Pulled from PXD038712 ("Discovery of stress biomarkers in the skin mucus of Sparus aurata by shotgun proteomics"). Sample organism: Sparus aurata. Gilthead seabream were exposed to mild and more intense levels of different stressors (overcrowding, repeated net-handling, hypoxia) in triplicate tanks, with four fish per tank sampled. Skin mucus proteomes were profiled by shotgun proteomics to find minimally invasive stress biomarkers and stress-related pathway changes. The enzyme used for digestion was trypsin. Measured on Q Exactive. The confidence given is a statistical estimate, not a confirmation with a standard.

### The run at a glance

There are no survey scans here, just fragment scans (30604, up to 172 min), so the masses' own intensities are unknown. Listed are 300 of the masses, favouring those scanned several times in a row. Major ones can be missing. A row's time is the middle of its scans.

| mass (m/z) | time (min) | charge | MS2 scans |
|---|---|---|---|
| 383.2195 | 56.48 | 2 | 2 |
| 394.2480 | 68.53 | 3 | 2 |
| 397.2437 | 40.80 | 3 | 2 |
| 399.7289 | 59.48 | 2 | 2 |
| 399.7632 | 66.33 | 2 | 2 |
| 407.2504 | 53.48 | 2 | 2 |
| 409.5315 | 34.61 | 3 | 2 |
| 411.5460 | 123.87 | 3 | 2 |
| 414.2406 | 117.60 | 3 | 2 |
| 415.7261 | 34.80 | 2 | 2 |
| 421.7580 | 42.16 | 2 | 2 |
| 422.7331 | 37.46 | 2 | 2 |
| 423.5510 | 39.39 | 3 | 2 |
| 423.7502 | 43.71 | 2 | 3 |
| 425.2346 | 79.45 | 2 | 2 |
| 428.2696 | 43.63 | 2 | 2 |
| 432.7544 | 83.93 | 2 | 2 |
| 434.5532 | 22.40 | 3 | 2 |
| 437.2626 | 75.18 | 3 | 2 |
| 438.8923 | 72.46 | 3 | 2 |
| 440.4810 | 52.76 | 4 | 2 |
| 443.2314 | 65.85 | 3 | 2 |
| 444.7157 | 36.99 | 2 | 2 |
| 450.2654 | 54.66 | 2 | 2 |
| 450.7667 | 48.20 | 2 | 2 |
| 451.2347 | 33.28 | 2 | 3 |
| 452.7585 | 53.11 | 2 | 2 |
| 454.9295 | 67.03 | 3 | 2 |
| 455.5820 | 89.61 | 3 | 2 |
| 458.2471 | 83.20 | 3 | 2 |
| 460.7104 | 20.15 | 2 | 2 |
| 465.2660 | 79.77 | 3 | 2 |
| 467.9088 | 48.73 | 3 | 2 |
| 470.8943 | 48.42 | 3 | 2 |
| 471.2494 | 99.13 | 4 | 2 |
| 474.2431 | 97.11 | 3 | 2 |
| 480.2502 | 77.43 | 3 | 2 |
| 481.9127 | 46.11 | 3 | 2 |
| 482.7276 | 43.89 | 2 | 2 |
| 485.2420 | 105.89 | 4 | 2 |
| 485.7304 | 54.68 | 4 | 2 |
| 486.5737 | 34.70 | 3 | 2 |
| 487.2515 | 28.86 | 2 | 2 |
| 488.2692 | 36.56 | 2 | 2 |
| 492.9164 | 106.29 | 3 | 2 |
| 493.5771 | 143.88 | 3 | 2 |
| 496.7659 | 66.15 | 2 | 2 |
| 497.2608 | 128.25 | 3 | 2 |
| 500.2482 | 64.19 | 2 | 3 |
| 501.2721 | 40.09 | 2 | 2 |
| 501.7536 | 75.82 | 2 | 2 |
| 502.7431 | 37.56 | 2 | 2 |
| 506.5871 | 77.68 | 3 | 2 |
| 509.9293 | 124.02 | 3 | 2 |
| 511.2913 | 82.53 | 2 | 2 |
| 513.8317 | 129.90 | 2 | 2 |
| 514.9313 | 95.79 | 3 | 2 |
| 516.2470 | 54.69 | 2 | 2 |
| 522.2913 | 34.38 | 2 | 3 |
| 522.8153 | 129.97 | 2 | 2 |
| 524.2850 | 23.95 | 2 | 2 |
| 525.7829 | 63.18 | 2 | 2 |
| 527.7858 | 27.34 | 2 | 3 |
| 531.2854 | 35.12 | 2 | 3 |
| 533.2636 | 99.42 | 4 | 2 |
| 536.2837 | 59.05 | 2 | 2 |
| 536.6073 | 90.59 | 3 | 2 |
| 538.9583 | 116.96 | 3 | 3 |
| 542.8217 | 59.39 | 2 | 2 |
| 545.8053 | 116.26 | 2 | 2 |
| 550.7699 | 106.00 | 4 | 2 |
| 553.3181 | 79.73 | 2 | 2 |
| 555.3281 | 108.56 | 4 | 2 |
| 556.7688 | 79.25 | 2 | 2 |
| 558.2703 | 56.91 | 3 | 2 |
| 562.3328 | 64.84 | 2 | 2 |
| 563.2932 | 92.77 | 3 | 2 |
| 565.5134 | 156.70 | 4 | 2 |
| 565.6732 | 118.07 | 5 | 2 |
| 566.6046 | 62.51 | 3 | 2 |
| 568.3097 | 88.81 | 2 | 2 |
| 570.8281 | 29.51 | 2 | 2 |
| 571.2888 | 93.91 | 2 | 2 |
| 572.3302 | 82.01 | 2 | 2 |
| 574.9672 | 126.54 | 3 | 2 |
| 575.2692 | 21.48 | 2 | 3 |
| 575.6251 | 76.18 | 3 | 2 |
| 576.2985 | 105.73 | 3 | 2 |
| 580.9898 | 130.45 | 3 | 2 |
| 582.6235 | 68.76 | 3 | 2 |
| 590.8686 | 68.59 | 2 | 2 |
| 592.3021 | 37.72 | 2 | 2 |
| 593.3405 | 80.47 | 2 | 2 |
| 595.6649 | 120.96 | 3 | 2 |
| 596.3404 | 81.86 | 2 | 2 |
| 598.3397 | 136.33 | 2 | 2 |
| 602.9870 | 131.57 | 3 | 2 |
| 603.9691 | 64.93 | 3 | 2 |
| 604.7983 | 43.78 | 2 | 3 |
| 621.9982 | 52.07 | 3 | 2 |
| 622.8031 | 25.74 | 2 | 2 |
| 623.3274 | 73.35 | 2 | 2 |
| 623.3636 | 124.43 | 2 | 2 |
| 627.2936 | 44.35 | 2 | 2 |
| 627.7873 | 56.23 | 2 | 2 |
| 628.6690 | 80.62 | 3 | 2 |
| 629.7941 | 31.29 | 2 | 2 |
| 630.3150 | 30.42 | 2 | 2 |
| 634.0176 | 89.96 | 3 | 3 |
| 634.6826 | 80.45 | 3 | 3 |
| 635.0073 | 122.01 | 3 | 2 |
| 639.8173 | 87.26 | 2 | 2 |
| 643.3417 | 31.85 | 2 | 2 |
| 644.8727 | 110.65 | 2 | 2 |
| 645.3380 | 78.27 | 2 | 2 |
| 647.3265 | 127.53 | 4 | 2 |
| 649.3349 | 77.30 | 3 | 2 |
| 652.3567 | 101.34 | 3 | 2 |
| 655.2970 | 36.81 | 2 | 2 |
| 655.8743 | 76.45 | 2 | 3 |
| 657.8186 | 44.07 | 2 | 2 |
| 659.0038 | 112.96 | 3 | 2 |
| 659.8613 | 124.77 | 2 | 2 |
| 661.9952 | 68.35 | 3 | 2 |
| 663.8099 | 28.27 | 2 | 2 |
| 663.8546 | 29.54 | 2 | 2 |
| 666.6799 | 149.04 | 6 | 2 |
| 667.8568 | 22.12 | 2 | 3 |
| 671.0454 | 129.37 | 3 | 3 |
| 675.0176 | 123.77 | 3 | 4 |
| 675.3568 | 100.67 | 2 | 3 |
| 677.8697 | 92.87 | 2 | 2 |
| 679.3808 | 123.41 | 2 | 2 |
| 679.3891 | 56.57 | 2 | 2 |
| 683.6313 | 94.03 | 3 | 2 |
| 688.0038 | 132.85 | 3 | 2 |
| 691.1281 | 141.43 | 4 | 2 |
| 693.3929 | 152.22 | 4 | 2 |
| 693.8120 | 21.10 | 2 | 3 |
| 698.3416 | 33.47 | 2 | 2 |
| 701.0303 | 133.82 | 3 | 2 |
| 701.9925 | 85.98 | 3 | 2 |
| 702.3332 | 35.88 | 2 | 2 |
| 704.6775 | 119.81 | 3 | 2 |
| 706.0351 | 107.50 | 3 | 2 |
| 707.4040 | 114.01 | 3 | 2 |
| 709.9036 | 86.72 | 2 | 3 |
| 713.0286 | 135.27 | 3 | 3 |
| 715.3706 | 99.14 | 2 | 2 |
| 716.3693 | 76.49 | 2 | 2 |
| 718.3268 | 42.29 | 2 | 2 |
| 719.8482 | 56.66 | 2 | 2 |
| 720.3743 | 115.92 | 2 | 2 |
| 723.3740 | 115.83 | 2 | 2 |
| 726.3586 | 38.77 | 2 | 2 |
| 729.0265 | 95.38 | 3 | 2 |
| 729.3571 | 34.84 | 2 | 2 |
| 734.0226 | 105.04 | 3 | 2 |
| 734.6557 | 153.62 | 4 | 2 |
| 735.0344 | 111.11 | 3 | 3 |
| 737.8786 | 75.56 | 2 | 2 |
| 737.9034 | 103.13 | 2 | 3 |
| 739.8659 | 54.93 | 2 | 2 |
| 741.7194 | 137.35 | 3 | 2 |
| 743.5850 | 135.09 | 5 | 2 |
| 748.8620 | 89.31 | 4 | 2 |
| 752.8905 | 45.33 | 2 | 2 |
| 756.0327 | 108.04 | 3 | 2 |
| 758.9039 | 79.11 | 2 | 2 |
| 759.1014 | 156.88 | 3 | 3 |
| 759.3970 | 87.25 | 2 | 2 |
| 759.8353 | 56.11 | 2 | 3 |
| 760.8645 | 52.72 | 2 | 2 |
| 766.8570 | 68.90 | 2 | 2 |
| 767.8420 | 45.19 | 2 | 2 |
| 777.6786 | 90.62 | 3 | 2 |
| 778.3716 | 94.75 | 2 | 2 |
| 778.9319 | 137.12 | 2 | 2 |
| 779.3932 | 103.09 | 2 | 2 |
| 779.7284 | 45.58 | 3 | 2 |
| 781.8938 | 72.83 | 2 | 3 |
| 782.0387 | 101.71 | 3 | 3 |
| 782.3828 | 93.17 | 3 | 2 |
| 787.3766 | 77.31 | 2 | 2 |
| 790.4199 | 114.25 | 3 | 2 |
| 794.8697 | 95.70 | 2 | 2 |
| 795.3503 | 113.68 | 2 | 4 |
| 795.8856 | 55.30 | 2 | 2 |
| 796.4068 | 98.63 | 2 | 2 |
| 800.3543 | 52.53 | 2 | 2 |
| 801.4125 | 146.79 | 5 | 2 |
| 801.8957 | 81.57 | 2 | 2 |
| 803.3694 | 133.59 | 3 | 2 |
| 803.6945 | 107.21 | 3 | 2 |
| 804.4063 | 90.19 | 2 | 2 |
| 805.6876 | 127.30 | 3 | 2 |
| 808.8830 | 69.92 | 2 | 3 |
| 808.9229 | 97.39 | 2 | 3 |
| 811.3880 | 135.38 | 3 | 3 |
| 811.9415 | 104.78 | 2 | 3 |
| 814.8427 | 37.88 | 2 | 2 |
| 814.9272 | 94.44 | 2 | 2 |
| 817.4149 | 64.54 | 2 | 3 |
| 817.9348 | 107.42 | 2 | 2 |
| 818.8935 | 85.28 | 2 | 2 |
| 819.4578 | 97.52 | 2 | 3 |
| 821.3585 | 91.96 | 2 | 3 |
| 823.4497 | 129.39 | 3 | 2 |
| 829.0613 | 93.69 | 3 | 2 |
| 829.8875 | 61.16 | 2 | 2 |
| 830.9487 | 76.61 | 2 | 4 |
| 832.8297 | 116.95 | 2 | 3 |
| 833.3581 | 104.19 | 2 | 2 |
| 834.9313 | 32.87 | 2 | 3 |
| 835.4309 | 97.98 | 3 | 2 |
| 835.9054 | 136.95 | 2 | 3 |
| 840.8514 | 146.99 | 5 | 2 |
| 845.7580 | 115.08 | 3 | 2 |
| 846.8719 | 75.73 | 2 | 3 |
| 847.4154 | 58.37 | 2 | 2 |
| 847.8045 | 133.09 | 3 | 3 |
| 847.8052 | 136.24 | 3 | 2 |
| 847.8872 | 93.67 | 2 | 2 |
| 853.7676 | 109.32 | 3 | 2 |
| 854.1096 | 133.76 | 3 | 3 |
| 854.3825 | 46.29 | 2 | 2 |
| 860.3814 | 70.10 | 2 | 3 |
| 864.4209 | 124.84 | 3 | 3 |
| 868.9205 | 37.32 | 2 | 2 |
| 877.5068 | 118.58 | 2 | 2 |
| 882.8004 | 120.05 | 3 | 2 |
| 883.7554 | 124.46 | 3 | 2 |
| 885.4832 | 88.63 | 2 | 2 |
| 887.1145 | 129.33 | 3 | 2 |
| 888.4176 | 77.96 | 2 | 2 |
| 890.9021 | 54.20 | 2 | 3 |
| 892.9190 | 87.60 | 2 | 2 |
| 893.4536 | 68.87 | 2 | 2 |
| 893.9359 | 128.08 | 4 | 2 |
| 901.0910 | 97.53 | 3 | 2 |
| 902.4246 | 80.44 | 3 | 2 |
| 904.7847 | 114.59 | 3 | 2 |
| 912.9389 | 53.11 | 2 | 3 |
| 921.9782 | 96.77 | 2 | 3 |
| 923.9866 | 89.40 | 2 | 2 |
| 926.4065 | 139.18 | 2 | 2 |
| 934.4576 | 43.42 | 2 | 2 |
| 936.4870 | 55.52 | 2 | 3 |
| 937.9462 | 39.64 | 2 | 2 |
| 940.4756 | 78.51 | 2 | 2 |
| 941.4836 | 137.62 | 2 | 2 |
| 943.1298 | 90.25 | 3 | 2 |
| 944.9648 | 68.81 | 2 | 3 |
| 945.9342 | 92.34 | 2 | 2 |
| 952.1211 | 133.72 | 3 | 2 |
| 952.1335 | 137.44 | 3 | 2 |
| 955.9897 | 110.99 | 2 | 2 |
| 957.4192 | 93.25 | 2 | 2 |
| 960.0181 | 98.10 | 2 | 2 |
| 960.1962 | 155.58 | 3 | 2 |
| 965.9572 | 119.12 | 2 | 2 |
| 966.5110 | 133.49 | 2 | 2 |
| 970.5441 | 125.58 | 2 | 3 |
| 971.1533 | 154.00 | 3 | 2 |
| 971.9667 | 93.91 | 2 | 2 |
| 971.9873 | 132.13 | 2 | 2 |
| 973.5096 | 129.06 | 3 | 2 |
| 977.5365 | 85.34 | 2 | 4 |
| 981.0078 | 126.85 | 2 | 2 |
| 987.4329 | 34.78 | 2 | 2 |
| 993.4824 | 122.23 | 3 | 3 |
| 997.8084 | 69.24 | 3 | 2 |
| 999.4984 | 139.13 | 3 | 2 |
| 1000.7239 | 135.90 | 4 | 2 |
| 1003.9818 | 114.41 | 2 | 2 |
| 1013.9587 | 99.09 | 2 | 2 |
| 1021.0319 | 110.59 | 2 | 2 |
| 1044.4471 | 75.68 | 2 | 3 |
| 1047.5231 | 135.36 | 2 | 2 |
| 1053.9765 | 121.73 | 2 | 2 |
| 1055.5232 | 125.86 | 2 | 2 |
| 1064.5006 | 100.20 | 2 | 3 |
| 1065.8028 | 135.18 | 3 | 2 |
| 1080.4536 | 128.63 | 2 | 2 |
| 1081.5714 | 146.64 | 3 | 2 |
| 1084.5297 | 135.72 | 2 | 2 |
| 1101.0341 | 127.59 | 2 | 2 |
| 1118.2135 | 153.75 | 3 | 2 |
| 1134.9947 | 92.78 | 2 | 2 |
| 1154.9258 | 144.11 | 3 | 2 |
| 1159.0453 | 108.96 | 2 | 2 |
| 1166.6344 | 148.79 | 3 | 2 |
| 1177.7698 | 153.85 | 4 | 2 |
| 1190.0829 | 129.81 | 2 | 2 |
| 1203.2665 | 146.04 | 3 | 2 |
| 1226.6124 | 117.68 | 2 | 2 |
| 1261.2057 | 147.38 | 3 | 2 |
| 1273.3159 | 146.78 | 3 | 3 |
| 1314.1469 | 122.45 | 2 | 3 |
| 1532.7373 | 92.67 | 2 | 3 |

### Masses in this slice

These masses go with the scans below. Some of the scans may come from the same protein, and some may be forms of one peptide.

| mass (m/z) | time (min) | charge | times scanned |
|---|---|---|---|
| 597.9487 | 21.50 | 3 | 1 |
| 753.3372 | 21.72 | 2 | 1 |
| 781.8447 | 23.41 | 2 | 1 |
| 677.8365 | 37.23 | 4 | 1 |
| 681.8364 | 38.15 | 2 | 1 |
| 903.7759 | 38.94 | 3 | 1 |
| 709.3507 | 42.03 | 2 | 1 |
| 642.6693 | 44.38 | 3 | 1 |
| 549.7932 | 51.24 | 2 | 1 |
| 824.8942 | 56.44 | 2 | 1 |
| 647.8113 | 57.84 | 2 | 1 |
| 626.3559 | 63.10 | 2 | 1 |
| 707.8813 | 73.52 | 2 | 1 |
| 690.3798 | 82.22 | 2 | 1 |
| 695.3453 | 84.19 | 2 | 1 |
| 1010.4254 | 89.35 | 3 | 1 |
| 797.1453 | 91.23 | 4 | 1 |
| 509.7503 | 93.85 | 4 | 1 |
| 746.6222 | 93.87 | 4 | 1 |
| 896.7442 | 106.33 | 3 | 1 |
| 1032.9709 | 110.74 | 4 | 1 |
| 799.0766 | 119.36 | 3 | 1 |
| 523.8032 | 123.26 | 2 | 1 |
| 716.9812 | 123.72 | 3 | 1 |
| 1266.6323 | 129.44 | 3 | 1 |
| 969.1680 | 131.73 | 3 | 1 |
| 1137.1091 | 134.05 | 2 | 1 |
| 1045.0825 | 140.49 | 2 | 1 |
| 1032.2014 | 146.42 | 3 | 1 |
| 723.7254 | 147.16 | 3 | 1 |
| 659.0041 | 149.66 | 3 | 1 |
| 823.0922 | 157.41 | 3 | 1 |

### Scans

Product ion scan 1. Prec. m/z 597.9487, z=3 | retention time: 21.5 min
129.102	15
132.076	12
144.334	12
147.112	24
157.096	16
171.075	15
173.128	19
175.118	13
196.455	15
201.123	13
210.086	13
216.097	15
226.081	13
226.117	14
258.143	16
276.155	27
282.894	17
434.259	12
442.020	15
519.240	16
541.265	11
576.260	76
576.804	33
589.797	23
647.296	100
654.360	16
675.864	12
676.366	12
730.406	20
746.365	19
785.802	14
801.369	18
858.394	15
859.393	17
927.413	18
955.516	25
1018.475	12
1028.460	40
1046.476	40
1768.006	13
Shortlist:
1. VTERDAEGSTVAGGGEEK: 99%
Fragment annotation: y1 at 147.112 | y2 at 276.155 | y5 at 519.240 | y6 at 576.260 | y7 at 647.296 | y8 at 746.365 | b2 at 201.123 | b7 at 801.369 | b8 at 858.394 | b10 at 1046.476 | y1-H2O at 129.102 | y2-H2O at 258.143 | b9-H2O at 927.413 | b10-H2O at 1028.460 | a2 at 173.128 | a10 at 1018.475

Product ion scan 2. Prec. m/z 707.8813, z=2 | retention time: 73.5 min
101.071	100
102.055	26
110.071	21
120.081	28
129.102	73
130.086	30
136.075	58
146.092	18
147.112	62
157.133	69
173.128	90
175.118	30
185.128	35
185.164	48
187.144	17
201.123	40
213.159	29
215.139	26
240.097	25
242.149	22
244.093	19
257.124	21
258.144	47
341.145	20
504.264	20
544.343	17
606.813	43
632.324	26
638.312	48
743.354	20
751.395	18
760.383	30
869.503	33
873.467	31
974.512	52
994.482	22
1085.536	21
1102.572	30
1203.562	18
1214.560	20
Shortlist:
1. ALQQTLQQDLEK: 99%
Fragment annotation: y1 at 147.112 | y4 at 504.264 | y5 at 632.324 | y6 at 760.383 | y7 at 873.467 | y8 at 974.512 | y9 at 1102.572 | b2 at 185.128 | y1-H2O at 129.102 | y1-NH3 at 130.086 | y2-H2O at 258.144 | y6-NH3 at 743.354 | y9-NH3 at 1085.536 | y10-H2O²⁺ at 606.813 | a2 at 157.133 | imm Q at 101.071 | imm E at 102.055

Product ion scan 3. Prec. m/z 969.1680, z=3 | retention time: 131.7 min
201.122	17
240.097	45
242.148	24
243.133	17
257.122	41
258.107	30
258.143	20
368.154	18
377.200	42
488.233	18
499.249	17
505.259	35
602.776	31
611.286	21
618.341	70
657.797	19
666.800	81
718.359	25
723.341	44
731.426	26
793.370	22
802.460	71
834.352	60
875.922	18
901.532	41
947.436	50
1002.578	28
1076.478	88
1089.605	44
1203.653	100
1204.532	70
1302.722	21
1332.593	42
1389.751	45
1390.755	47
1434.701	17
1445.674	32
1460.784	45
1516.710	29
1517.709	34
Shortlist:
1. SSSESRAELEQQLASVNSTVAILQTEK: 99%
Fragment annotation: y3 at 377.200 | y4 at 505.259 | y5 at 618.341 | y6 at 731.426 | y7 at 802.460 | y8 at 901.532 | y9 at 1002.578 | y10 at 1089.605 | y11 at 1203.653 | y12 at 1302.722 | y13 at 1389.751 | y14 at 1460.784 | b8 at 834.352 | b9 at 947.436 | b10 at 1076.478 | b11 at 1204.532 | b11²⁺ at 602.776 | b12 at 1332.593 | b12²⁺ at 666.800 | b13 at 1445.674 | b13²⁺ at 723.341 | b14 at 1516.710 | y2-H2O at 258.143 | y4-NH3 at 488.233 | b12-H2O²⁺ at 657.797 | b15-H2O²⁺ at 793.370 | internal TV at 201.122 | internal EQ-H2O at 240.097 | internal QL at 242.148 | internal EL at 243.133 | internal QQ at 257.122 | internal EQ at 258.107 | internal LEQQ at 499.249 | y13 M+1 at 1390.755 | b14 M+1 at 1517.709

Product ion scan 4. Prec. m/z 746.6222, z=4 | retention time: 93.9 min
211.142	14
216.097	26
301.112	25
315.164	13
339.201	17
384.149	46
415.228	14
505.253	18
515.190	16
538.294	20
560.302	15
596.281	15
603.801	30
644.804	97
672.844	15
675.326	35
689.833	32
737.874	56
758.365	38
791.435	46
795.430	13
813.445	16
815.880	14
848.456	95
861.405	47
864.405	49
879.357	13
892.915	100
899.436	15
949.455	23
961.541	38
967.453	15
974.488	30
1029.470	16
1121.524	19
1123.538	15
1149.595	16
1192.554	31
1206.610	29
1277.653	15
Shortlist:
1. TTGKPVAASLC(cam)IGPDGDLNRVSPGDC(cam)AVR: 90%
Fragment annotation: y4 at 505.253 | y14²⁺ at 758.365 | y15²⁺ at 815.880 | y16²⁺ at 864.405 | y17²⁺ at 892.915 | y18²⁺ at 949.455 | y19²⁺ at 1029.470 | b9 at 813.445 | b9-H2O at 795.430 | internal PVAA at 339.201
Likely co-fragmented peptide: DGQAM(ox)LWDLNEGK, 2+, precursor 746.84. Ions: b3 at 301.112 | y5 at 560.302 | y6 at 675.326 | y7 at 861.405 | y8 at 974.488 | y9 at 1121.524 | y10 at 1192.554

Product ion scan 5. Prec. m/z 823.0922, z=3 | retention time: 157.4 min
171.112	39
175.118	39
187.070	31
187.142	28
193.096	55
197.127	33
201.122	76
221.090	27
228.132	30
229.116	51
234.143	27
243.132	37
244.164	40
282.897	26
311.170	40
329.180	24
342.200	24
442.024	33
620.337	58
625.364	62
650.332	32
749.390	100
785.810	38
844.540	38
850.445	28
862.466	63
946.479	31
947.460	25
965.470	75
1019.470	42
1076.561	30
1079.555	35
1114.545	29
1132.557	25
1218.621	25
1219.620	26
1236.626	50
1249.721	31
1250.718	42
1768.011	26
Shortlist:
1. GYGEGGGGLTGLLVGTLDTVLDSTSK: 90%
Fragment annotation: y2 at 234.143 | y6 at 650.332 | y7 at 749.390 | y8 at 850.445 | y9 at 965.470 | y12 at 1236.626 | b2 at 221.090 | b12 at 1019.470 | b13 at 1132.557 | y9-H2O at 947.460 | y12-H2O at 1218.621 | b13-H2O at 1114.545 | a2 at 193.096 | internal GGL at 228.132 | internal GGLT at 329.180 | y12-H2O M+1 at 1219.620

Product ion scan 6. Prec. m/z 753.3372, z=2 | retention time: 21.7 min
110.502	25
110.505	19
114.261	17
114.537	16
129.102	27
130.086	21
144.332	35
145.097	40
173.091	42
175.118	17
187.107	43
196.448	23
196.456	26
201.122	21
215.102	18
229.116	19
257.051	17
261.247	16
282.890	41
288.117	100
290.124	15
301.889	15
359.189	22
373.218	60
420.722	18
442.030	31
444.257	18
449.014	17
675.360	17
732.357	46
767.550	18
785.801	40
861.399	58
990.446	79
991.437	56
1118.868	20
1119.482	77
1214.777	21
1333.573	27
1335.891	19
Shortlist:
1. TADVEEESNSAPTR: 99%
Fragment annotation: y1 at 175.118 | y3 at 373.218 | y4 at 444.257 | y7 at 732.357 | y8 at 861.399 | y9 at 990.446 | y10 at 1119.482 | y12 at 1333.573 | b2 at 173.091 | b3 at 288.117 | a2 at 145.097 | internal DV-CO at 187.107 | internal VE-CO at 201.122 | internal DV at 215.102 | internal VE at 229.116

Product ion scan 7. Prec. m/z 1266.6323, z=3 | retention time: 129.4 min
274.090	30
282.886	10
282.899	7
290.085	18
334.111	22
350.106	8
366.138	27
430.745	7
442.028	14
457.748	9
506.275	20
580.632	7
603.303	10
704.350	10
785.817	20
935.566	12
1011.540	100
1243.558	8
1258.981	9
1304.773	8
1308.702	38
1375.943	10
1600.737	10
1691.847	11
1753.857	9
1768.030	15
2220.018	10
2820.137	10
Shortlist: none found

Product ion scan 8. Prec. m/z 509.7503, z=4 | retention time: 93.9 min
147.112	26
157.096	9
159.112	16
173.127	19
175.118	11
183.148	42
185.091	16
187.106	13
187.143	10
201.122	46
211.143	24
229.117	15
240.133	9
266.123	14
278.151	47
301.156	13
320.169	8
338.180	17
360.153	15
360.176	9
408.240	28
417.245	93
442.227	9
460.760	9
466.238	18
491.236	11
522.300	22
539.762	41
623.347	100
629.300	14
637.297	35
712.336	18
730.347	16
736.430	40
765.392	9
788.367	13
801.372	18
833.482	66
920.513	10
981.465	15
Shortlist:
1. SLHQYTLDPSEKPFDMK: 99%
Fragment annotation: y1 at 147.112 | y2 at 278.151 | y5 at 637.297 | y6 at 765.392 | y8 at 981.465 | y8²⁺ at 491.236 | y9²⁺ at 539.762 | y9³⁺ at 360.176 | b2 at 201.122 | b3 at 338.180 | b4 at 466.238 | b5 at 629.300 | b6 at 730.347 | b3-H2O at 320.169 | b6-H2O at 712.336 | a2 at 173.127 | internal PFD at 360.153 | internal PSEK at 442.227

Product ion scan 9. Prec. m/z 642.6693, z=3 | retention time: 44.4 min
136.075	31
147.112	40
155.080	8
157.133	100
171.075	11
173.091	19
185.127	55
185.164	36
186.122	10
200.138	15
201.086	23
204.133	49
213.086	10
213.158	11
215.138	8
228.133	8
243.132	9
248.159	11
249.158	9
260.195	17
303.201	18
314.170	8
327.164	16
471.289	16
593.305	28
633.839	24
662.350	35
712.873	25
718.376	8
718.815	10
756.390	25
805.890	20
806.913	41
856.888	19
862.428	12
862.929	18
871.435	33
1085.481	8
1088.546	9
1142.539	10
Shortlist:
1. ALETSTGPQAVRDEPAVGK: 99%
Fragment annotation: y1 at 147.112 | y2 at 204.133 | y3 at 303.201 | y5 at 471.289 | y12²⁺ at 633.839 | y13²⁺ at 662.350 | y14²⁺ at 712.873 | y15²⁺ at 756.390 | y16²⁺ at 806.913 | y17²⁺ at 871.435 | b2 at 185.127 | b3 at 314.170 | y2-H2O at 186.122 | y17-H2O²⁺ at 862.428 | y17-NH3²⁺ at 862.929 | a2 at 157.133 | internal GP at 155.080 | internal LE-CO at 215.138 | internal AVG at 228.133 | internal LE at 243.132

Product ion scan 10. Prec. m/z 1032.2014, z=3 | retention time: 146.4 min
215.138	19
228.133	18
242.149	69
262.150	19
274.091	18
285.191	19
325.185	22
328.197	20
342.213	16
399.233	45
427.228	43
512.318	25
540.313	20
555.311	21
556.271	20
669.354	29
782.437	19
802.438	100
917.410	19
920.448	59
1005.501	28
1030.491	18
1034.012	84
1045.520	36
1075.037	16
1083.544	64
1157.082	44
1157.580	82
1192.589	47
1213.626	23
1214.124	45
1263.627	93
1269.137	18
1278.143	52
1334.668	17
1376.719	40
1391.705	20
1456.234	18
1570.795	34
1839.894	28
Shortlist:
1. IAGAGGIELFVGGIGPDGHIAFNEPGSSLVSR: 99%
Fragment annotation: y2 at 262.150 | y8 at 802.438 | y10 at 1045.520 | y11 at 1192.589 | y12 at 1263.627 | y13 at 1376.719 | y15 at 1570.795 | y18 at 1839.894 | y18²⁺ at 920.448 | y20²⁺ at 1005.501 | y21²⁺ at 1034.012 | y22²⁺ at 1083.544 | y23²⁺ at 1157.082 | y24²⁺ at 1213.626 | y25²⁺ at 1278.143 | y28²⁺ at 1391.705 | b3 at 242.149 | b6 at 427.228 | b7 at 540.313 | b8 at 669.354 | b9 at 782.437 | y22-NH3²⁺ at 1075.037 | y25-H2O²⁺ at 1269.137 | a6 at 399.233 | a7 at 512.318 | internal GGI at 228.133 | internal GIGP at 325.185 | y23²⁺ M+1 at 1157.580 | y24²⁺ M+1 at 1214.124

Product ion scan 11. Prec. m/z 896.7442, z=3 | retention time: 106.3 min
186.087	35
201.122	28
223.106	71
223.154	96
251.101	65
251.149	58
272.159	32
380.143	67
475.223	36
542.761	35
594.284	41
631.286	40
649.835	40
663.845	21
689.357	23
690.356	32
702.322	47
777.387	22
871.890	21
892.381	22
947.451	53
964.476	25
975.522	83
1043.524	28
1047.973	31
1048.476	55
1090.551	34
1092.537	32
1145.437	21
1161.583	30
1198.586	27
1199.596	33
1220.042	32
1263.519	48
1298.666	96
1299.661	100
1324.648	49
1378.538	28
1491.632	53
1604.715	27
Shortlist:
1. HIDIDPANAHILDGNAEDLEAEC(cam)R: 90%
Fragment annotation: y7 at 892.381 | y11 at 1263.519 | y12 at 1378.538 | y13 at 1491.632 | y14 at 1604.715 | y19²⁺ at 1047.973 | b2 at 251.149 | b5 at 594.284 | b9 at 947.451 | b10²⁺ at 542.761 | a2 at 223.154 | y19²⁺ M+1 at 1048.476

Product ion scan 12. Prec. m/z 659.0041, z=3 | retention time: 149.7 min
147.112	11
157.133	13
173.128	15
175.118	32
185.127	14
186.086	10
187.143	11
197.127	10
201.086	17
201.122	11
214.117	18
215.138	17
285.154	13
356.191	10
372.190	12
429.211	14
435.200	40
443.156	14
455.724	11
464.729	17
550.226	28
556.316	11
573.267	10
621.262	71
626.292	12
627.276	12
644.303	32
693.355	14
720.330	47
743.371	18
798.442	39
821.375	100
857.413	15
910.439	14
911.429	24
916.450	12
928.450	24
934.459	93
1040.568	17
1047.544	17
Shortlist:
1. QMAEIAVNAILTVADMER: 99%
Fragment annotation: y1 at 175.118 | y3 at 435.200 | y4 at 550.226 | y5 at 621.262 | y6 at 720.330 | y7 at 821.375 | y8 at 934.459 | y9 at 1047.544 | b5 at 573.267 | b6 at 644.303 | b7 at 743.371 | b8 at 857.413 | b9 at 928.450 | y8-H2O at 916.450 | y13-NH3²⁺ at 693.355 | b4-NH3 at 443.156 | b6-H2O at 626.292 | b6-NH3 at 627.276 | b9-H2O at 910.439 | b9-NH3 at 911.429 | internal IA-CO at 157.133 | internal TV-CO at 173.128 | internal IA at 185.127 | internal NA at 186.086 | internal LT-CO at 187.143 | internal LT-H2O at 197.127 | internal AE at 201.086 | internal TV at 201.122 | internal VN at 214.117 | internal LT at 215.138 | internal AVN at 285.154 | internal AVNA at 356.191

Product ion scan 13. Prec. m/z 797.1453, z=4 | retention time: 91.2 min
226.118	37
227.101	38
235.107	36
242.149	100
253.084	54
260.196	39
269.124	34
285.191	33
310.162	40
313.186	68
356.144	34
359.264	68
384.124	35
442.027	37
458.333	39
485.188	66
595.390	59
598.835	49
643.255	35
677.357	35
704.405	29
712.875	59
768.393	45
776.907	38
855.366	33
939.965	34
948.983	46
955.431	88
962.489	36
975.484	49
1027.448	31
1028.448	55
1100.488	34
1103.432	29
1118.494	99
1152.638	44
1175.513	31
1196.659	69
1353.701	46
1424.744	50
Shortlist:
1. LGAAPEEESAYVAGERQ(deam)ASNSQQDVHVVLK as its M+2 isotope: 55%
2. LGAAPEEESAYVAGERQASNSQQDVHVVLK as its M+3 isotope: 35%
Either deamidation, or the instrument picked a heavier isotope.
Fragment annotation for the leading candidate: y2 at 260.196 | y3 at 359.264 | y4 at 458.333 | y5 at 595.390 | y10 at 1152.638 | y12 at 1353.701 | y12²⁺ at 677.357 | y13 at 1424.744 | y13²⁺ at 712.875 | b3 at 242.149 | b4 at 313.186 | b10 at 955.431 | b11 at 1118.494 | y14-H2O²⁺ at 768.393 | y17-NH3²⁺ at 939.965 | y18-NH3²⁺ at 975.484 | b11-H2O at 1100.488 | a4 at 285.191 | internal PE at 227.101 | internal AY at 235.107 | internal PEE at 356.144 | internal PEEE at 485.188 | internal PEEESA at 643.255

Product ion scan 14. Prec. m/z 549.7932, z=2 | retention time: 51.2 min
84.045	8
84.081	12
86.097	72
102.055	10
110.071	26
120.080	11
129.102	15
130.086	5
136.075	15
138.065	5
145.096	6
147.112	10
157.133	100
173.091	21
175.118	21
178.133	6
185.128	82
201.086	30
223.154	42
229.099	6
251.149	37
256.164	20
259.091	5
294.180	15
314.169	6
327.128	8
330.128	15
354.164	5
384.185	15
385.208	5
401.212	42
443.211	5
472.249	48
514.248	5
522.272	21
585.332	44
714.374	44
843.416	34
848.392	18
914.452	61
Shortlist:
1. ALAEELAPER: 99%
Fragment annotation: y1 at 175.118 | y3 at 401.212 | y4 at 472.249 | y5 at 585.332 | y6 at 714.374 | y7 at 843.416 | y8 at 914.452 | b2 at 185.128 | b3 at 256.164 | b4 at 385.208 | b5 at 514.248 | y3-NH3 at 384.185 | a2 at 157.133 | internal AE-CO at 173.091 | internal AE at 201.086 | internal EE at 259.091 | internal LAE at 314.169 | internal AEE at 330.128 | internal LAEE at 443.211 | imm E-H2O at 84.045 | imm L/I at 86.097 | imm E at 102.055

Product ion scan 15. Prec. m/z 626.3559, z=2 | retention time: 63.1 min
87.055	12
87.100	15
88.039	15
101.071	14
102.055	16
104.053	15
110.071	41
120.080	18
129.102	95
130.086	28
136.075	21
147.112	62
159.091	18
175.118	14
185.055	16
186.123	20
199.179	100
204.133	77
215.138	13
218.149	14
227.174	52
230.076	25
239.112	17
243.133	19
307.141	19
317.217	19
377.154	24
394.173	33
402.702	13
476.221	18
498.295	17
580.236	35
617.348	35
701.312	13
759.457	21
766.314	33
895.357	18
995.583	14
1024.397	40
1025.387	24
Shortlist:
1. QQHVVETLIGK: 99%
Fragment annotation: y1 at 147.112 | y2 at 204.133 | y3 at 317.217 | y7 at 759.457 | y9 at 995.583 | y9²⁺ at 498.295 | y1-H2O at 129.102 | y1-NH3 at 130.086 | y2-H2O at 186.123 | b2-H2O at 239.112 | b3-NH3 at 377.154 | b4-NH3 at 476.221 | b7-H2O²⁺ at 402.702 | a1 at 101.071 | precursor-H2O²⁺ at 617.348 | imm E at 102.055 | imm H at 110.071
Likely co-fragmented peptide: ILEEWGESC(cam)K, 2+, precursor 625.79. Ions: b2 at 227.174 | y2 at 307.141 | y3 at 394.173 | y5 at 580.236 | y6 at 766.314 | y7 at 895.357 | y8 at 1024.397

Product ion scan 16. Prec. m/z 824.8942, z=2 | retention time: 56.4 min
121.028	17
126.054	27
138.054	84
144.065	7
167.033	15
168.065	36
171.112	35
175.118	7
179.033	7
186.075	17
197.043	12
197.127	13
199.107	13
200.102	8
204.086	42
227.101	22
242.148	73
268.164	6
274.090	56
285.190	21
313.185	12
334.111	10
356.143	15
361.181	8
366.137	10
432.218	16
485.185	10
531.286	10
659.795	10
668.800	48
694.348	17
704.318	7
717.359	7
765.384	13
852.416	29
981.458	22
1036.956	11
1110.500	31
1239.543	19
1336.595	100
Shortlist:
1. LGAAPEEESAYVAGER: 99%
Fragment annotation: y1 at 175.118 | y3 at 361.181 | y4 at 432.218 | y5 at 531.286 | y6 at 694.348 | y7 at 765.384 | y8 at 852.416 | y9 at 981.458 | y10 at 1110.500 | y11 at 1239.543 | y12 at 1336.595 | y12²⁺ at 668.800 | y13²⁺ at 704.318 | b2 at 171.112 | b3 at 242.148 | b4 at 313.185 | y12-H2O²⁺ at 659.795 | a4 at 285.190 | internal PE-CO at 199.107 | internal GAA at 200.102 | internal PE at 227.101 | internal PEE at 356.143 | internal PEEE at 485.185

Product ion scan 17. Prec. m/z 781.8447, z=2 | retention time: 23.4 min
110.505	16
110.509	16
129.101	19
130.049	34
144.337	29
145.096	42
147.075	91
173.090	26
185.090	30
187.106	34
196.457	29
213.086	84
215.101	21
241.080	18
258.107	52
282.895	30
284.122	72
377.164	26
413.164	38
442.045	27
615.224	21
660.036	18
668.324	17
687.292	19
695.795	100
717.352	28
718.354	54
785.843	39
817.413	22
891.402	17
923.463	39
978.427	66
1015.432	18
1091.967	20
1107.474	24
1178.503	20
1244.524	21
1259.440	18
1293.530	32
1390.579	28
Shortlist:
1. TAPDAESDGDKVTEQ: 99%
Fragment annotation: y1 at 147.075 | y3 at 377.164 | y8 at 891.402 | y9 at 978.427 | y10 at 1107.474 | y11 at 1178.503 | y12 at 1293.530 | y13 at 1390.579 | y13²⁺ at 695.795 | b2 at 173.090 | y1-NH3 at 130.049 | y2-H2O at 258.107 | a2 at 145.096 | internal PD-CO at 185.090 | internal PD at 213.086 | internal APD at 284.122 | internal PDAE at 413.164 | internal PDAESD at 615.224

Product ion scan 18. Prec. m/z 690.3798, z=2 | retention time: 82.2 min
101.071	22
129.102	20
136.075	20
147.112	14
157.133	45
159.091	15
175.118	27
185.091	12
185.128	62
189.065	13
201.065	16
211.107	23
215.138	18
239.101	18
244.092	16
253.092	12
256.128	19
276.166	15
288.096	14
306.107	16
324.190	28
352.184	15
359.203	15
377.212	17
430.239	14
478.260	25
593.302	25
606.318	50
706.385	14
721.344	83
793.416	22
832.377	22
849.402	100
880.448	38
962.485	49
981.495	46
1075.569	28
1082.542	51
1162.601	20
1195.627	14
Shortlist:
1. ALLTTSSLYASPR: 99%
Fragment annotation: y1 at 175.118 | y3 at 359.203 | y4 at 430.239 | y5 at 593.302 | y6 at 706.385 | y7 at 793.416 | y8 at 880.448 | y9 at 981.495 | y10 at 1082.542 | y11 at 1195.627 | b2 at 185.128 | a2 at 157.133 | internal ASP at 256.128 | imm Y at 136.075

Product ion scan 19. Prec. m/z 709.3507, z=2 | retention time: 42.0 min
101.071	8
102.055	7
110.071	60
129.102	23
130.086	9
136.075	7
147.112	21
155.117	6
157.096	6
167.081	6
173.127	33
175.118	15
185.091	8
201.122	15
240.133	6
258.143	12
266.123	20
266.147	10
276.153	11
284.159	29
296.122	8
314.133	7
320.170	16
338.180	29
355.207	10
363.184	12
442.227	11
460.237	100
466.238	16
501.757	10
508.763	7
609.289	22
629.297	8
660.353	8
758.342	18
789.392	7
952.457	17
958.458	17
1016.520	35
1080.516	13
Relative to scan 8, the neutral mass is about 618.29 Da lighter. Recurring here: that scan's b2, b3, b4, b5 and y1. Shifted by that mass: scan 8's y8 to 363.184 (y3 here).
Shortlist:
1. SLHQYTLDPSEK: 99%
Fragment annotation: y1 at 147.112 | y2 at 276.153 | y3 at 363.184 | y4 at 460.237 | y7 at 789.392 | y8 at 952.457 | y9 at 1080.516 | y10²⁺ at 609.289 | b2 at 201.122 | b3 at 338.180 | b4 at 466.238 | b5 at 629.297 | b8 at 958.458 | y1-H2O at 129.102 | y1-NH3 at 130.086 | y2-H2O at 258.143 | y4-H2O at 442.227 | b3-H2O at 320.170 | a2 at 173.127 | internal PS-CO at 157.096 | internal PS-H2O at 167.081 | internal PS at 185.091 | internal HQ at 266.123 | internal PSE-H2O at 296.122 | internal PSE at 314.133 | imm Q at 101.071 | imm E at 102.055 | imm H at 110.071 | imm Y at 136.075

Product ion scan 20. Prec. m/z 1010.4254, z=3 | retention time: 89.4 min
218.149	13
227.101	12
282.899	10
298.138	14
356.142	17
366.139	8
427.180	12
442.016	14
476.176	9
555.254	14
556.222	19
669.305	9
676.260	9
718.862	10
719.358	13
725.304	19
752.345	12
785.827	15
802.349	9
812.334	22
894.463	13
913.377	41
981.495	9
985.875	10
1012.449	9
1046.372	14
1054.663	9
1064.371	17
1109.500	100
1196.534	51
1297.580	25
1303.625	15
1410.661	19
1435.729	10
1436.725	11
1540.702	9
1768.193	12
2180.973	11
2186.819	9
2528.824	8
Shortlist:
1. DSLC(cam)AEDSGEPEEAELTSPVTSSSSSSDR: 90%
Fragment annotation: y7 at 725.304 | y8 at 812.334 | y9 at 913.377 | y10 at 1012.449 | y11 at 1109.500 | y11²⁺ at 555.254 | y12 at 1196.534 | y13 at 1297.580 | y14 at 1410.661 | b4 at 476.176 | b6 at 676.260 | b10 at 1064.371 | b3-H2O at 298.138 | b10-H2O at 1046.372 | internal EP at 227.101 | internal EPE at 356.142 | internal PEEA at 427.180 | internal PEEAE at 556.222 | internal PEEAEL at 669.305

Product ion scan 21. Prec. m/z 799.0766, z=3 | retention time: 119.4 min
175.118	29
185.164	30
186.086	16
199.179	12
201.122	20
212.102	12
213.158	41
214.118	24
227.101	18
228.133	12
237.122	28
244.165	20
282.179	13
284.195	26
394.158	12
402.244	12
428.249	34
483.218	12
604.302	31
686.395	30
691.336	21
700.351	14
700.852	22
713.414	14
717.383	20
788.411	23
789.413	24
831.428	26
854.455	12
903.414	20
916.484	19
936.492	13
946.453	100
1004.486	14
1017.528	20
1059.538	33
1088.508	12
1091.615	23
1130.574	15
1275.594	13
Shortlist:
1. VIAINVEDPEANALN(deam)NISDVQR: 95%
Fragment annotation: y1 at 175.118 | y3 at 402.244 | y5 at 604.302 | y6 at 717.383 | y7 at 831.428 | y8 at 946.453 | y9 at 1059.538 | y10 at 1130.574 | b2 at 213.158 | b3 at 284.195 | b8 at 854.455 | a2 at 185.164 | internal AN at 186.086 | internal IS at 201.122 | internal NV at 214.118 | internal PE at 227.101 | internal IN at 228.133 | internal PEANA at 483.218

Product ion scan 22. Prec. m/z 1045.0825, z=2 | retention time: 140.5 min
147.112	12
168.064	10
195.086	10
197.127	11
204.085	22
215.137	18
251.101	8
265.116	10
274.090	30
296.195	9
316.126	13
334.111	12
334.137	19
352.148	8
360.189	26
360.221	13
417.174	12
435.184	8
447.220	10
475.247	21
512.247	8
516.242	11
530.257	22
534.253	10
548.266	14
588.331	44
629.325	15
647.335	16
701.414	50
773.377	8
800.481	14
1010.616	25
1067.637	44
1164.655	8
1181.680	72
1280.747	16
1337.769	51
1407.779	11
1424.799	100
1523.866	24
Shortlist:
1. LTYSTVSGVNGPLVILDNVK: 99%
Fragment annotation: y1 at 147.112 | y3 at 360.221 | y4 at 475.247 | y5 at 588.331 | y6 at 701.414 | y7 at 800.481 | y9 at 1010.616 | y10 at 1067.637 | y11 at 1181.680 | y12 at 1280.747 | y13 at 1337.769 | y14 at 1424.799 | y15 at 1523.866 | b2 at 215.137 | y11-NH3 at 1164.655 | y14-NH3 at 1407.779 | b2-H2O at 197.127 | b3-H2O at 360.189 | b4-H2O at 447.220 | b5-H2O at 548.266 | b6-H2O at 647.335 | internal YS at 251.101 | internal TY at 265.116 | internal TYS-H2O at 334.137 | internal TYS at 352.148

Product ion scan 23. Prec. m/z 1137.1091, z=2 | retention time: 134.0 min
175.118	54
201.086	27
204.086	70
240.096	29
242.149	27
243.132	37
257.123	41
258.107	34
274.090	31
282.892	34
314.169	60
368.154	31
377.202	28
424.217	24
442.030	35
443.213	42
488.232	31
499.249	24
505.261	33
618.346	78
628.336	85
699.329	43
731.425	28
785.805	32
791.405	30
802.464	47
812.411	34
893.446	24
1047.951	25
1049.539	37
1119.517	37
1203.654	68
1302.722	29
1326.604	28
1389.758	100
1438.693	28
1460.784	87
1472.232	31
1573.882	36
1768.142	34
Shortlist:
1. AELEQQLASVNSTVAILQTEK as its M+1 isotope: 99%
Fragment annotation: y3 at 377.202 | y4 at 505.261 | y5 at 618.346 | y6 at 731.425 | y7 at 802.464 | y11 at 1203.654 | y12 at 1302.722 | y13 at 1389.758 | y14 at 1460.784 | y15 at 1573.882 | b2 at 201.086 | b3 at 314.169 | b4 at 443.213 | b6 at 699.329 | b7 at 812.411 | y4-NH3 at 488.232 | internal EQ-H2O at 240.096 | internal QL at 242.149 | internal EL at 243.132 | internal QQ at 257.123 | internal EQ at 258.107 | internal LEQQ at 499.249

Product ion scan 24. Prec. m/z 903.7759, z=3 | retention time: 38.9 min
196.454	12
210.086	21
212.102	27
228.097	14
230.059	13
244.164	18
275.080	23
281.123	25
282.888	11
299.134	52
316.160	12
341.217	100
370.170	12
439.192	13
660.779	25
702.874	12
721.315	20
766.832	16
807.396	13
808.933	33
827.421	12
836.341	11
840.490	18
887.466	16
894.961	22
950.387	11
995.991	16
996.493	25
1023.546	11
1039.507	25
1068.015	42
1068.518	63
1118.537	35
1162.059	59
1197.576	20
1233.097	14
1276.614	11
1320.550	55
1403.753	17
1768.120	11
Shortlist:
1. R(cit)SAASTGSSDGDGRPPVSPVSPSGSAPPK: 90%
Fragment annotation: y2 at 244.164 | y3 at 341.217 | y9 at 827.421 | y11 at 1023.546 | y15 at 1403.753 | y17²⁺ at 808.933 | y19²⁺ at 894.961 | y21²⁺ at 995.991 | y22²⁺ at 1039.507 | y23²⁺ at 1068.015 | y24²⁺ at 1118.537 | y25²⁺ at 1162.059 | y26²⁺ at 1197.576 | y27²⁺ at 1233.097 | y28²⁺ at 1276.614 | b3 at 316.160 | b2-NH3 at 228.097 | b3-NH3 at 299.134 | b4-NH3 at 370.170 | y21²⁺ M+1 at 996.493 | y23²⁺ M+1 at 1068.518

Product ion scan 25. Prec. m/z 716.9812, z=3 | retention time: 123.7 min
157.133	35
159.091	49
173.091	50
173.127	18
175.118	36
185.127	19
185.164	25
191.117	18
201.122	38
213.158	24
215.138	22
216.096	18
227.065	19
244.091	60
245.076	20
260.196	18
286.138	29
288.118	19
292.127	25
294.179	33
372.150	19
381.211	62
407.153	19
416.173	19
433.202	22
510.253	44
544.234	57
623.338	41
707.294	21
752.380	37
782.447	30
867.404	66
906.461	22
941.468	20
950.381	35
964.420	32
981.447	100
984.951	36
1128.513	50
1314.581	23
Shortlist:
1. TADQQYQDAFNDELESFK: 99%
Fragment annotation: y2 at 294.179 | y3 at 381.211 | y4 at 510.253 | y5 at 623.338 | y6 at 752.380 | y7 at 867.404 | y8 at 981.447 | y9 at 1128.513 | y11 at 1314.581 | b2 at 173.091 | b3 at 288.118 | b4 at 416.173 | b5 at 544.234 | b6 at 707.294 | b8 at 950.381 | y8-NH3 at 964.420 | internal DQ-CO at 216.096 | internal DE-H2O at 227.065 | internal DQ at 244.091 | internal DE at 245.076 | internal QY at 292.127 | internal DQQ at 372.150 | internal YQD at 407.153

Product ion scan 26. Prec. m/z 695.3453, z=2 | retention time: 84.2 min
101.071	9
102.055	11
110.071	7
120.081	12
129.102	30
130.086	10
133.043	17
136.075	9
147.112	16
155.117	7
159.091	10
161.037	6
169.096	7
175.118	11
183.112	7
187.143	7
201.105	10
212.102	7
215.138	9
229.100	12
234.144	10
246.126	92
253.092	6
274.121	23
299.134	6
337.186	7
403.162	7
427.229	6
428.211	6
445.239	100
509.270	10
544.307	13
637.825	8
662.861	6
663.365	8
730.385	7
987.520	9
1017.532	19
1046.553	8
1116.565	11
Shortlist:
1. C(cam)IESGLWVPNSK: 99%
Fragment annotation: y1 at 147.112 | y2 at 234.144 | y4 at 445.239 | y5 at 544.307 | y6 at 730.385 | y9 at 987.520 | y10 at 1116.565 | b2 at 274.121 | b3 at 403.162 | y1-H2O at 129.102 | y1-NH3 at 130.086 | y4-H2O at 427.229 | y4-NH3 at 428.211 | a1 at 133.043 | a2 at 246.126 | internal PN at 212.102 | internal PNS at 299.134 | imm E at 102.055 | imm W at 159.091

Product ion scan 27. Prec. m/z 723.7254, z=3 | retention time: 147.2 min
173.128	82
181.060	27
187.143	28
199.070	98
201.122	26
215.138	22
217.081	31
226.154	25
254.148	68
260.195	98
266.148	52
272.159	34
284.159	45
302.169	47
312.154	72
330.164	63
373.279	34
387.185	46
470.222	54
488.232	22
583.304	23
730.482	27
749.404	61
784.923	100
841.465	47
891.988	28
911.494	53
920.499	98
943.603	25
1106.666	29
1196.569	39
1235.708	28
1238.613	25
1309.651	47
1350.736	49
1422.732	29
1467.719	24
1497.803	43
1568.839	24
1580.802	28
Shortlist:
1. (ac)-SSLGTLAFDEYGRPFIIIK: 99%
Fragment annotation: y2 at 260.195 | y3 at 373.279 | y3²⁺ at 187.143 | y6 at 730.482 | y8 at 943.603 | y9 at 1106.666 | y10 at 1235.708 | y11 at 1350.736 | y12 at 1497.803 | y12²⁺ at 749.404 | y13 at 1568.839 | y13²⁺ at 784.923 | y14²⁺ at 841.465 | y15²⁺ at 891.988 | y16²⁺ at 920.499 | b2 at 217.081 | b3 at 330.164 | b4 at 387.185 | b5 at 488.232 | y16-H2O²⁺ at 911.494 | b2-H2O at 199.070 | b3-H2O at 312.154 | b5-H2O at 470.222 | b6-H2O at 583.304 | a3 at 302.169 | internal SL-CO at 173.128 | internal SL at 201.122 | internal TL at 215.138 | internal LGT-H2O at 254.148 | internal LGT at 272.159

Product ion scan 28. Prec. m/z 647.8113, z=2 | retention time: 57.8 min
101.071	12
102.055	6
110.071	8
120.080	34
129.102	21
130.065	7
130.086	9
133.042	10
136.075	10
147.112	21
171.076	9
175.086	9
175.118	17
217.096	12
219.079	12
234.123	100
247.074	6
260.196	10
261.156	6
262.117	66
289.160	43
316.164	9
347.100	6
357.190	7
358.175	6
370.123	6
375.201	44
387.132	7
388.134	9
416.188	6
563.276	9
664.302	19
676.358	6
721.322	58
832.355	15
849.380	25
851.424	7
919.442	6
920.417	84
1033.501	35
Shortlist:
1. NFIAQGPYDNR: 99%
Fragment annotation: y1 at 175.118 | y2 at 289.160 | y5 at 664.302 | y6 at 721.322 | y7 at 849.380 | y8 at 920.417 | y9 at 1033.501 | b2 at 262.117 | b3 at 375.201 | y7-NH3 at 832.355 | y7-H2O²⁺ at 416.188 | b3-H2O at 357.190 | b3-NH3 at 358.175 | a2 at 234.123 | internal FI at 261.156 | imm Q at 101.071 | imm F at 120.080 | imm Y at 136.075

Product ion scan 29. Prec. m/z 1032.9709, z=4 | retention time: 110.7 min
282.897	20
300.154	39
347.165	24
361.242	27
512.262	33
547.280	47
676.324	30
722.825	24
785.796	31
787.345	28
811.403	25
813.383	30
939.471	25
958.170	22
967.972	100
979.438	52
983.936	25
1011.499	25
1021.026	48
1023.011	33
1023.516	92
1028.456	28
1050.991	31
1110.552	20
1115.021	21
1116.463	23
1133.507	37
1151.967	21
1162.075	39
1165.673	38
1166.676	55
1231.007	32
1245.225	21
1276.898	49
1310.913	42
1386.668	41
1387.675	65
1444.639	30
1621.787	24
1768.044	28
Shortlist:
1. TPTPDGYVTPRPDSALSAASDEYYEC(cam)SSSPLHETVGDR as its M+1 isotope: 90%
Fragment annotation: y3 at 347.165 | y5 at 547.280 | y6 at 676.324 | y7 at 813.383 | y9 at 1023.516 | y9²⁺ at 512.262 | y10 at 1110.552 | y13 at 1444.639 | y13²⁺ at 722.825 | y14²⁺ at 787.345 | y35³⁺ at 1276.898 | b3 at 300.154 | b22²⁺ at 1115.021 | precursor-NH3⁴⁺ at 1028.456

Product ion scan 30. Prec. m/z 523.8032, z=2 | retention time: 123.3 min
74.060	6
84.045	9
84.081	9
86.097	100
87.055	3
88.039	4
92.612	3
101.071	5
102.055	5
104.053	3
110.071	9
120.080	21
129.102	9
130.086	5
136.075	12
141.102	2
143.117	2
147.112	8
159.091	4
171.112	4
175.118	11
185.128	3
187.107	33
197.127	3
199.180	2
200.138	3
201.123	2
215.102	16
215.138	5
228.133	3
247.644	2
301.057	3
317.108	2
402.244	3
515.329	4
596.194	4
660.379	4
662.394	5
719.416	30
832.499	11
Shortlist:
1. DVIGFINIR: 99%
Fragment annotation: y1 at 175.118 | y3 at 402.244 | y4 at 515.329 | y5 at 662.394 | y6 at 719.416 | y7 at 832.499 | b2 at 215.102 | a1 at 88.039 | a2 at 187.107 | internal IG-CO at 143.117 | internal IG at 171.112 | internal IN-CO at 200.138 | internal IN at 228.133 | imm L/I at 86.097 | imm N at 87.055 | imm F at 120.080

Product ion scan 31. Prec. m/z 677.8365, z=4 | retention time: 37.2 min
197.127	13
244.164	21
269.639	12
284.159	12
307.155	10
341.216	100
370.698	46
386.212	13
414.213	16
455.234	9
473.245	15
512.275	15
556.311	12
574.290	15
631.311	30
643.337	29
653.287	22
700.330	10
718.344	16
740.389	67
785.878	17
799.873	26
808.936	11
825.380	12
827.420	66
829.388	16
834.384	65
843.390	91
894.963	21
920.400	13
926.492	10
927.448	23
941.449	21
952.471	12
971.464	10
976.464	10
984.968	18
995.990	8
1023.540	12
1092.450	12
Relative to scan 24, this peptide measures about 0.99 Da lighter. The peaks in common include that scan's y2, y3, y9, y11, y17²⁺, y19²⁺ and y21²⁺.
Shortlist:
1. RSAASTGSSDGDGRPPVSPVSPSGSAPPK: 99%
Fragment annotation: y2 at 244.164 | y3 at 341.216 | y7 at 643.337 | y8 at 740.389 | y8²⁺ at 370.698 | y9 at 827.420 | y9²⁺ at 414.213 | y10 at 926.492 | y11 at 1023.540 | y11²⁺ at 512.275 | y17²⁺ at 808.936 | y19²⁺ at 894.963 | y20²⁺ at 952.471 | y21²⁺ at 995.990 | b4 at 386.212 | b5 at 473.245 | b6 at 574.290 | b7 at 631.311 | b8 at 718.344 | b10 at 920.400 | b12 at 1092.450 | b14²⁺ at 653.287 | b17²⁺ at 799.873 | b18²⁺ at 843.390 | b20²⁺ at 941.449 | b21²⁺ at 984.968 | b5-H2O at 455.234 | b7-H2O²⁺ at 307.155 | b8-H2O at 700.330 | b18-H2O²⁺ at 834.384 | internal PV at 197.127 | internal PVS at 284.159

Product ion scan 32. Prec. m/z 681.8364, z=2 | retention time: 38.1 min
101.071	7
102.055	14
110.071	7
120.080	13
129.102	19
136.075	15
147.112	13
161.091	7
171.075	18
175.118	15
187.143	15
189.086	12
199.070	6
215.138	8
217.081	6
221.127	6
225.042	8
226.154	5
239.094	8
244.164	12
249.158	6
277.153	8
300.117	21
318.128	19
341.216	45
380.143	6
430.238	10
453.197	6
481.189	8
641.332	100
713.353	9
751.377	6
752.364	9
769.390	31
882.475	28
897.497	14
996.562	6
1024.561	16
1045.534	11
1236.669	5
Shortlist:
1. TSEYLQPNPASR: 99%
Fragment annotation: y1 at 175.118 | y4 at 430.238 | y6 at 641.332 | y7 at 769.390 | y8 at 882.475 | y9 at 1045.534 | b2 at 189.086 | b3 at 318.128 | b4 at 481.189 | y7-H2O at 751.377 | y7-NH3 at 752.364 | b2-H2O at 171.075 | b3-H2O at 300.117 | a2 at 161.091 | a4 at 453.197 | internal SE-H2O at 199.070 | internal SE at 217.081 | internal YL-CO at 249.158 | internal YL at 277.153 | internal SEY at 380.143 | imm Q at 101.071 | imm E at 102.055 | imm Y at 136.075

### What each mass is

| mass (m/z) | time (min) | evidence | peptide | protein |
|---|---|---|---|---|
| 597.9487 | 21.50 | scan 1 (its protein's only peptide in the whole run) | VTERDAEGSTVAGGGEEK | si:dkeyp-68b7.12 (rests on one peptide) |
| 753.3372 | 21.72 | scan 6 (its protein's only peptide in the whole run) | TADVEEESNSAPTR | ERCC8 (rests on one peptide) |
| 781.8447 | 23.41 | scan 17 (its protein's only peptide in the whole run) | TAPDAESDGDKVTEQ | MTHFSD (rests on one peptide) |
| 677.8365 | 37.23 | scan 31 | RSAASTGSSDGDGRPPVSPVSPSGSAPPK | EIF4B |
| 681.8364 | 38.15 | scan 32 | TSEYLQPNPASR | SH3GL1 |
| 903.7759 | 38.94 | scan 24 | R(cit)SAASTGSSDGDGRPPVSPVSPSGSAPPK | EIF4B |
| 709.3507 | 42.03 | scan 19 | SLHQYTLDPSEK | COPG2 |
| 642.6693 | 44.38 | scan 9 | ALETSTGPQAVRDEPAVGK | Mucin-5AC-like (A0A671YMJ9) |
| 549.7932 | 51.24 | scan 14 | ALAEELAPER | Betaine-homocysteine methyltransferase (A0A671VFF0) |
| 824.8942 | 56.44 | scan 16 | LGAAPEEESAYVAGER | NSFL1C |
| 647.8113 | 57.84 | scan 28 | NFIAQGPYDNR | atp6v1ba |
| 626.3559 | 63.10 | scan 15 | QQHVVETLIGK | CCT5 |
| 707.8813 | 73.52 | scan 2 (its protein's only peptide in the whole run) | ALQQTLQQDLEK | BLTP3B (rests on one peptide) |
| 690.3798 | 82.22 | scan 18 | ALLTTSSLYASPR | SYNJ1 |
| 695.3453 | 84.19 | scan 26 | C(cam)IESGLWVPNSK | CDC37 |
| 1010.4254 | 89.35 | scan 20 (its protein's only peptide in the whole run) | DSLC(cam)AEDSGEPEEAELTSPVTSSSSSSDR | Potassium channel tetramerisation domain containing 12.2 (A0A671TKR9) (rests on one peptide) |
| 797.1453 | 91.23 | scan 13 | LGAAPEEESAYVAGERQ(deam)ASNSQQDVHVVLK as its M+2 isotope (uncertain) | NSFL1C |
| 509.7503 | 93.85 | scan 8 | SLHQYTLDPSEKPFDMK | COPG2 |
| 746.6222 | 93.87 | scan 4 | TTGKPVAASLC(cam)IGPDGDLNRVSPGDC(cam)AVR | Betaine-homocysteine methyltransferase (A0A671VFF0) |
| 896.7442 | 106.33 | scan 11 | HIDIDPANAHILDGNAEDLEAEC(cam)R | gnpda2 |
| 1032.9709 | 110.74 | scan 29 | TPTPDGYVTPRPDSALSAASDEYYEC(cam)SSSPLHETVGDR as its M+1 isotope | Mucin-5AC-like (A0A671YMJ9) |
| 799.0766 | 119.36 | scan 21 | VIAINVEDPEANALN(deam)NISDVQR | PPA1 |
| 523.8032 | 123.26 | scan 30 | DVIGFINIR | Mucin-5AC-like (A0A671YMJ9) |
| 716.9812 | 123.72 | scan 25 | TADQQYQDAFNDELESFK | CDC37 |
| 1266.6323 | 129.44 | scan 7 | unlabelled | - |
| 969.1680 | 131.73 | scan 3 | SSSESRAELEQQLASVNSTVAILQTEK | USO1 |
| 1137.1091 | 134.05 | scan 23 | AELEQQLASVNSTVAILQTEK as its M+1 isotope | USO1 |
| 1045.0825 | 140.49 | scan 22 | LTYSTVSGVNGPLVILDNVK | atp6v1ba |
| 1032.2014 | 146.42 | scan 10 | IAGAGGIELFVGGIGPDGHIAFNEPGSSLVSR | gnpda2 |
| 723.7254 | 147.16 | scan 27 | (ac)-SSLGTLAFDEYGRPFIIIK | CCT5 |
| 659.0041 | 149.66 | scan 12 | QMAEIAVNAILTVADMER | CCT5 |
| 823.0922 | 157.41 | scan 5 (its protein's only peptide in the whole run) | GYGEGGGGLTGLLVGTLDTVLDSTSK | TBC1D8B (rests on one peptide) |

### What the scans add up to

- Scans 3 and 23: 2 peptides of General vesicular transport factor p115 (USO1, A0A671WUZ8). These scans cover residues 882-908 of its 980 residues.
- Scans 4 and 14: 2 peptides of Betaine-homocysteine methyltransferase (LOC115592654, A0A671VFF0). These scans cover residues 211-239 and 344-353 of its 440 residues.
- Scans 8 and 19: 2 peptides of Coatomer subunit gamma (COPG2, A0A671Z1E9). These scans cover residues 561-577 of its 873 residues.
- Scans 9, 29 and 30: 3 peptides of Mucin-5AC-like (LOC115574765, A0A671YMJ9). These scans cover residues 407-415, 726-744 and 1053-1090 of its 1507 residues.
- Scans 10 and 11: 2 peptides of Glucosamine-6-phosphate isomerase (gnpda2, A0A671XA30). These scans cover residues 96-119 and 125-156 of its 278 residues.
- Scans 12, 15 and 27: 3 peptides of T-complex protein 1 subunit epsilon (CCT5, A0A671XH78). These scans cover residues 2-20, 184-201 and 503-513 of its 541 residues.
- Scans 13 and 16: 2 peptides of NSFL1 cofactor p47 (NSFL1C, A0A671WXW5). These scans cover residues 158-187 of its 374 residues.
- Scans 22 and 28: 2 peptides of Vacuolar proton pump subunit B (atp6v1ba, A0A671UXZ1). These scans cover residues 36-55 and 452-462 of its 503 residues.
- Scans 25 and 26: 2 peptides of Hsp90 co-chaperone Cdc37 (CDC37, A0A671V4U5). These scans cover residues 247-264 and 340-351 of its 377 residues.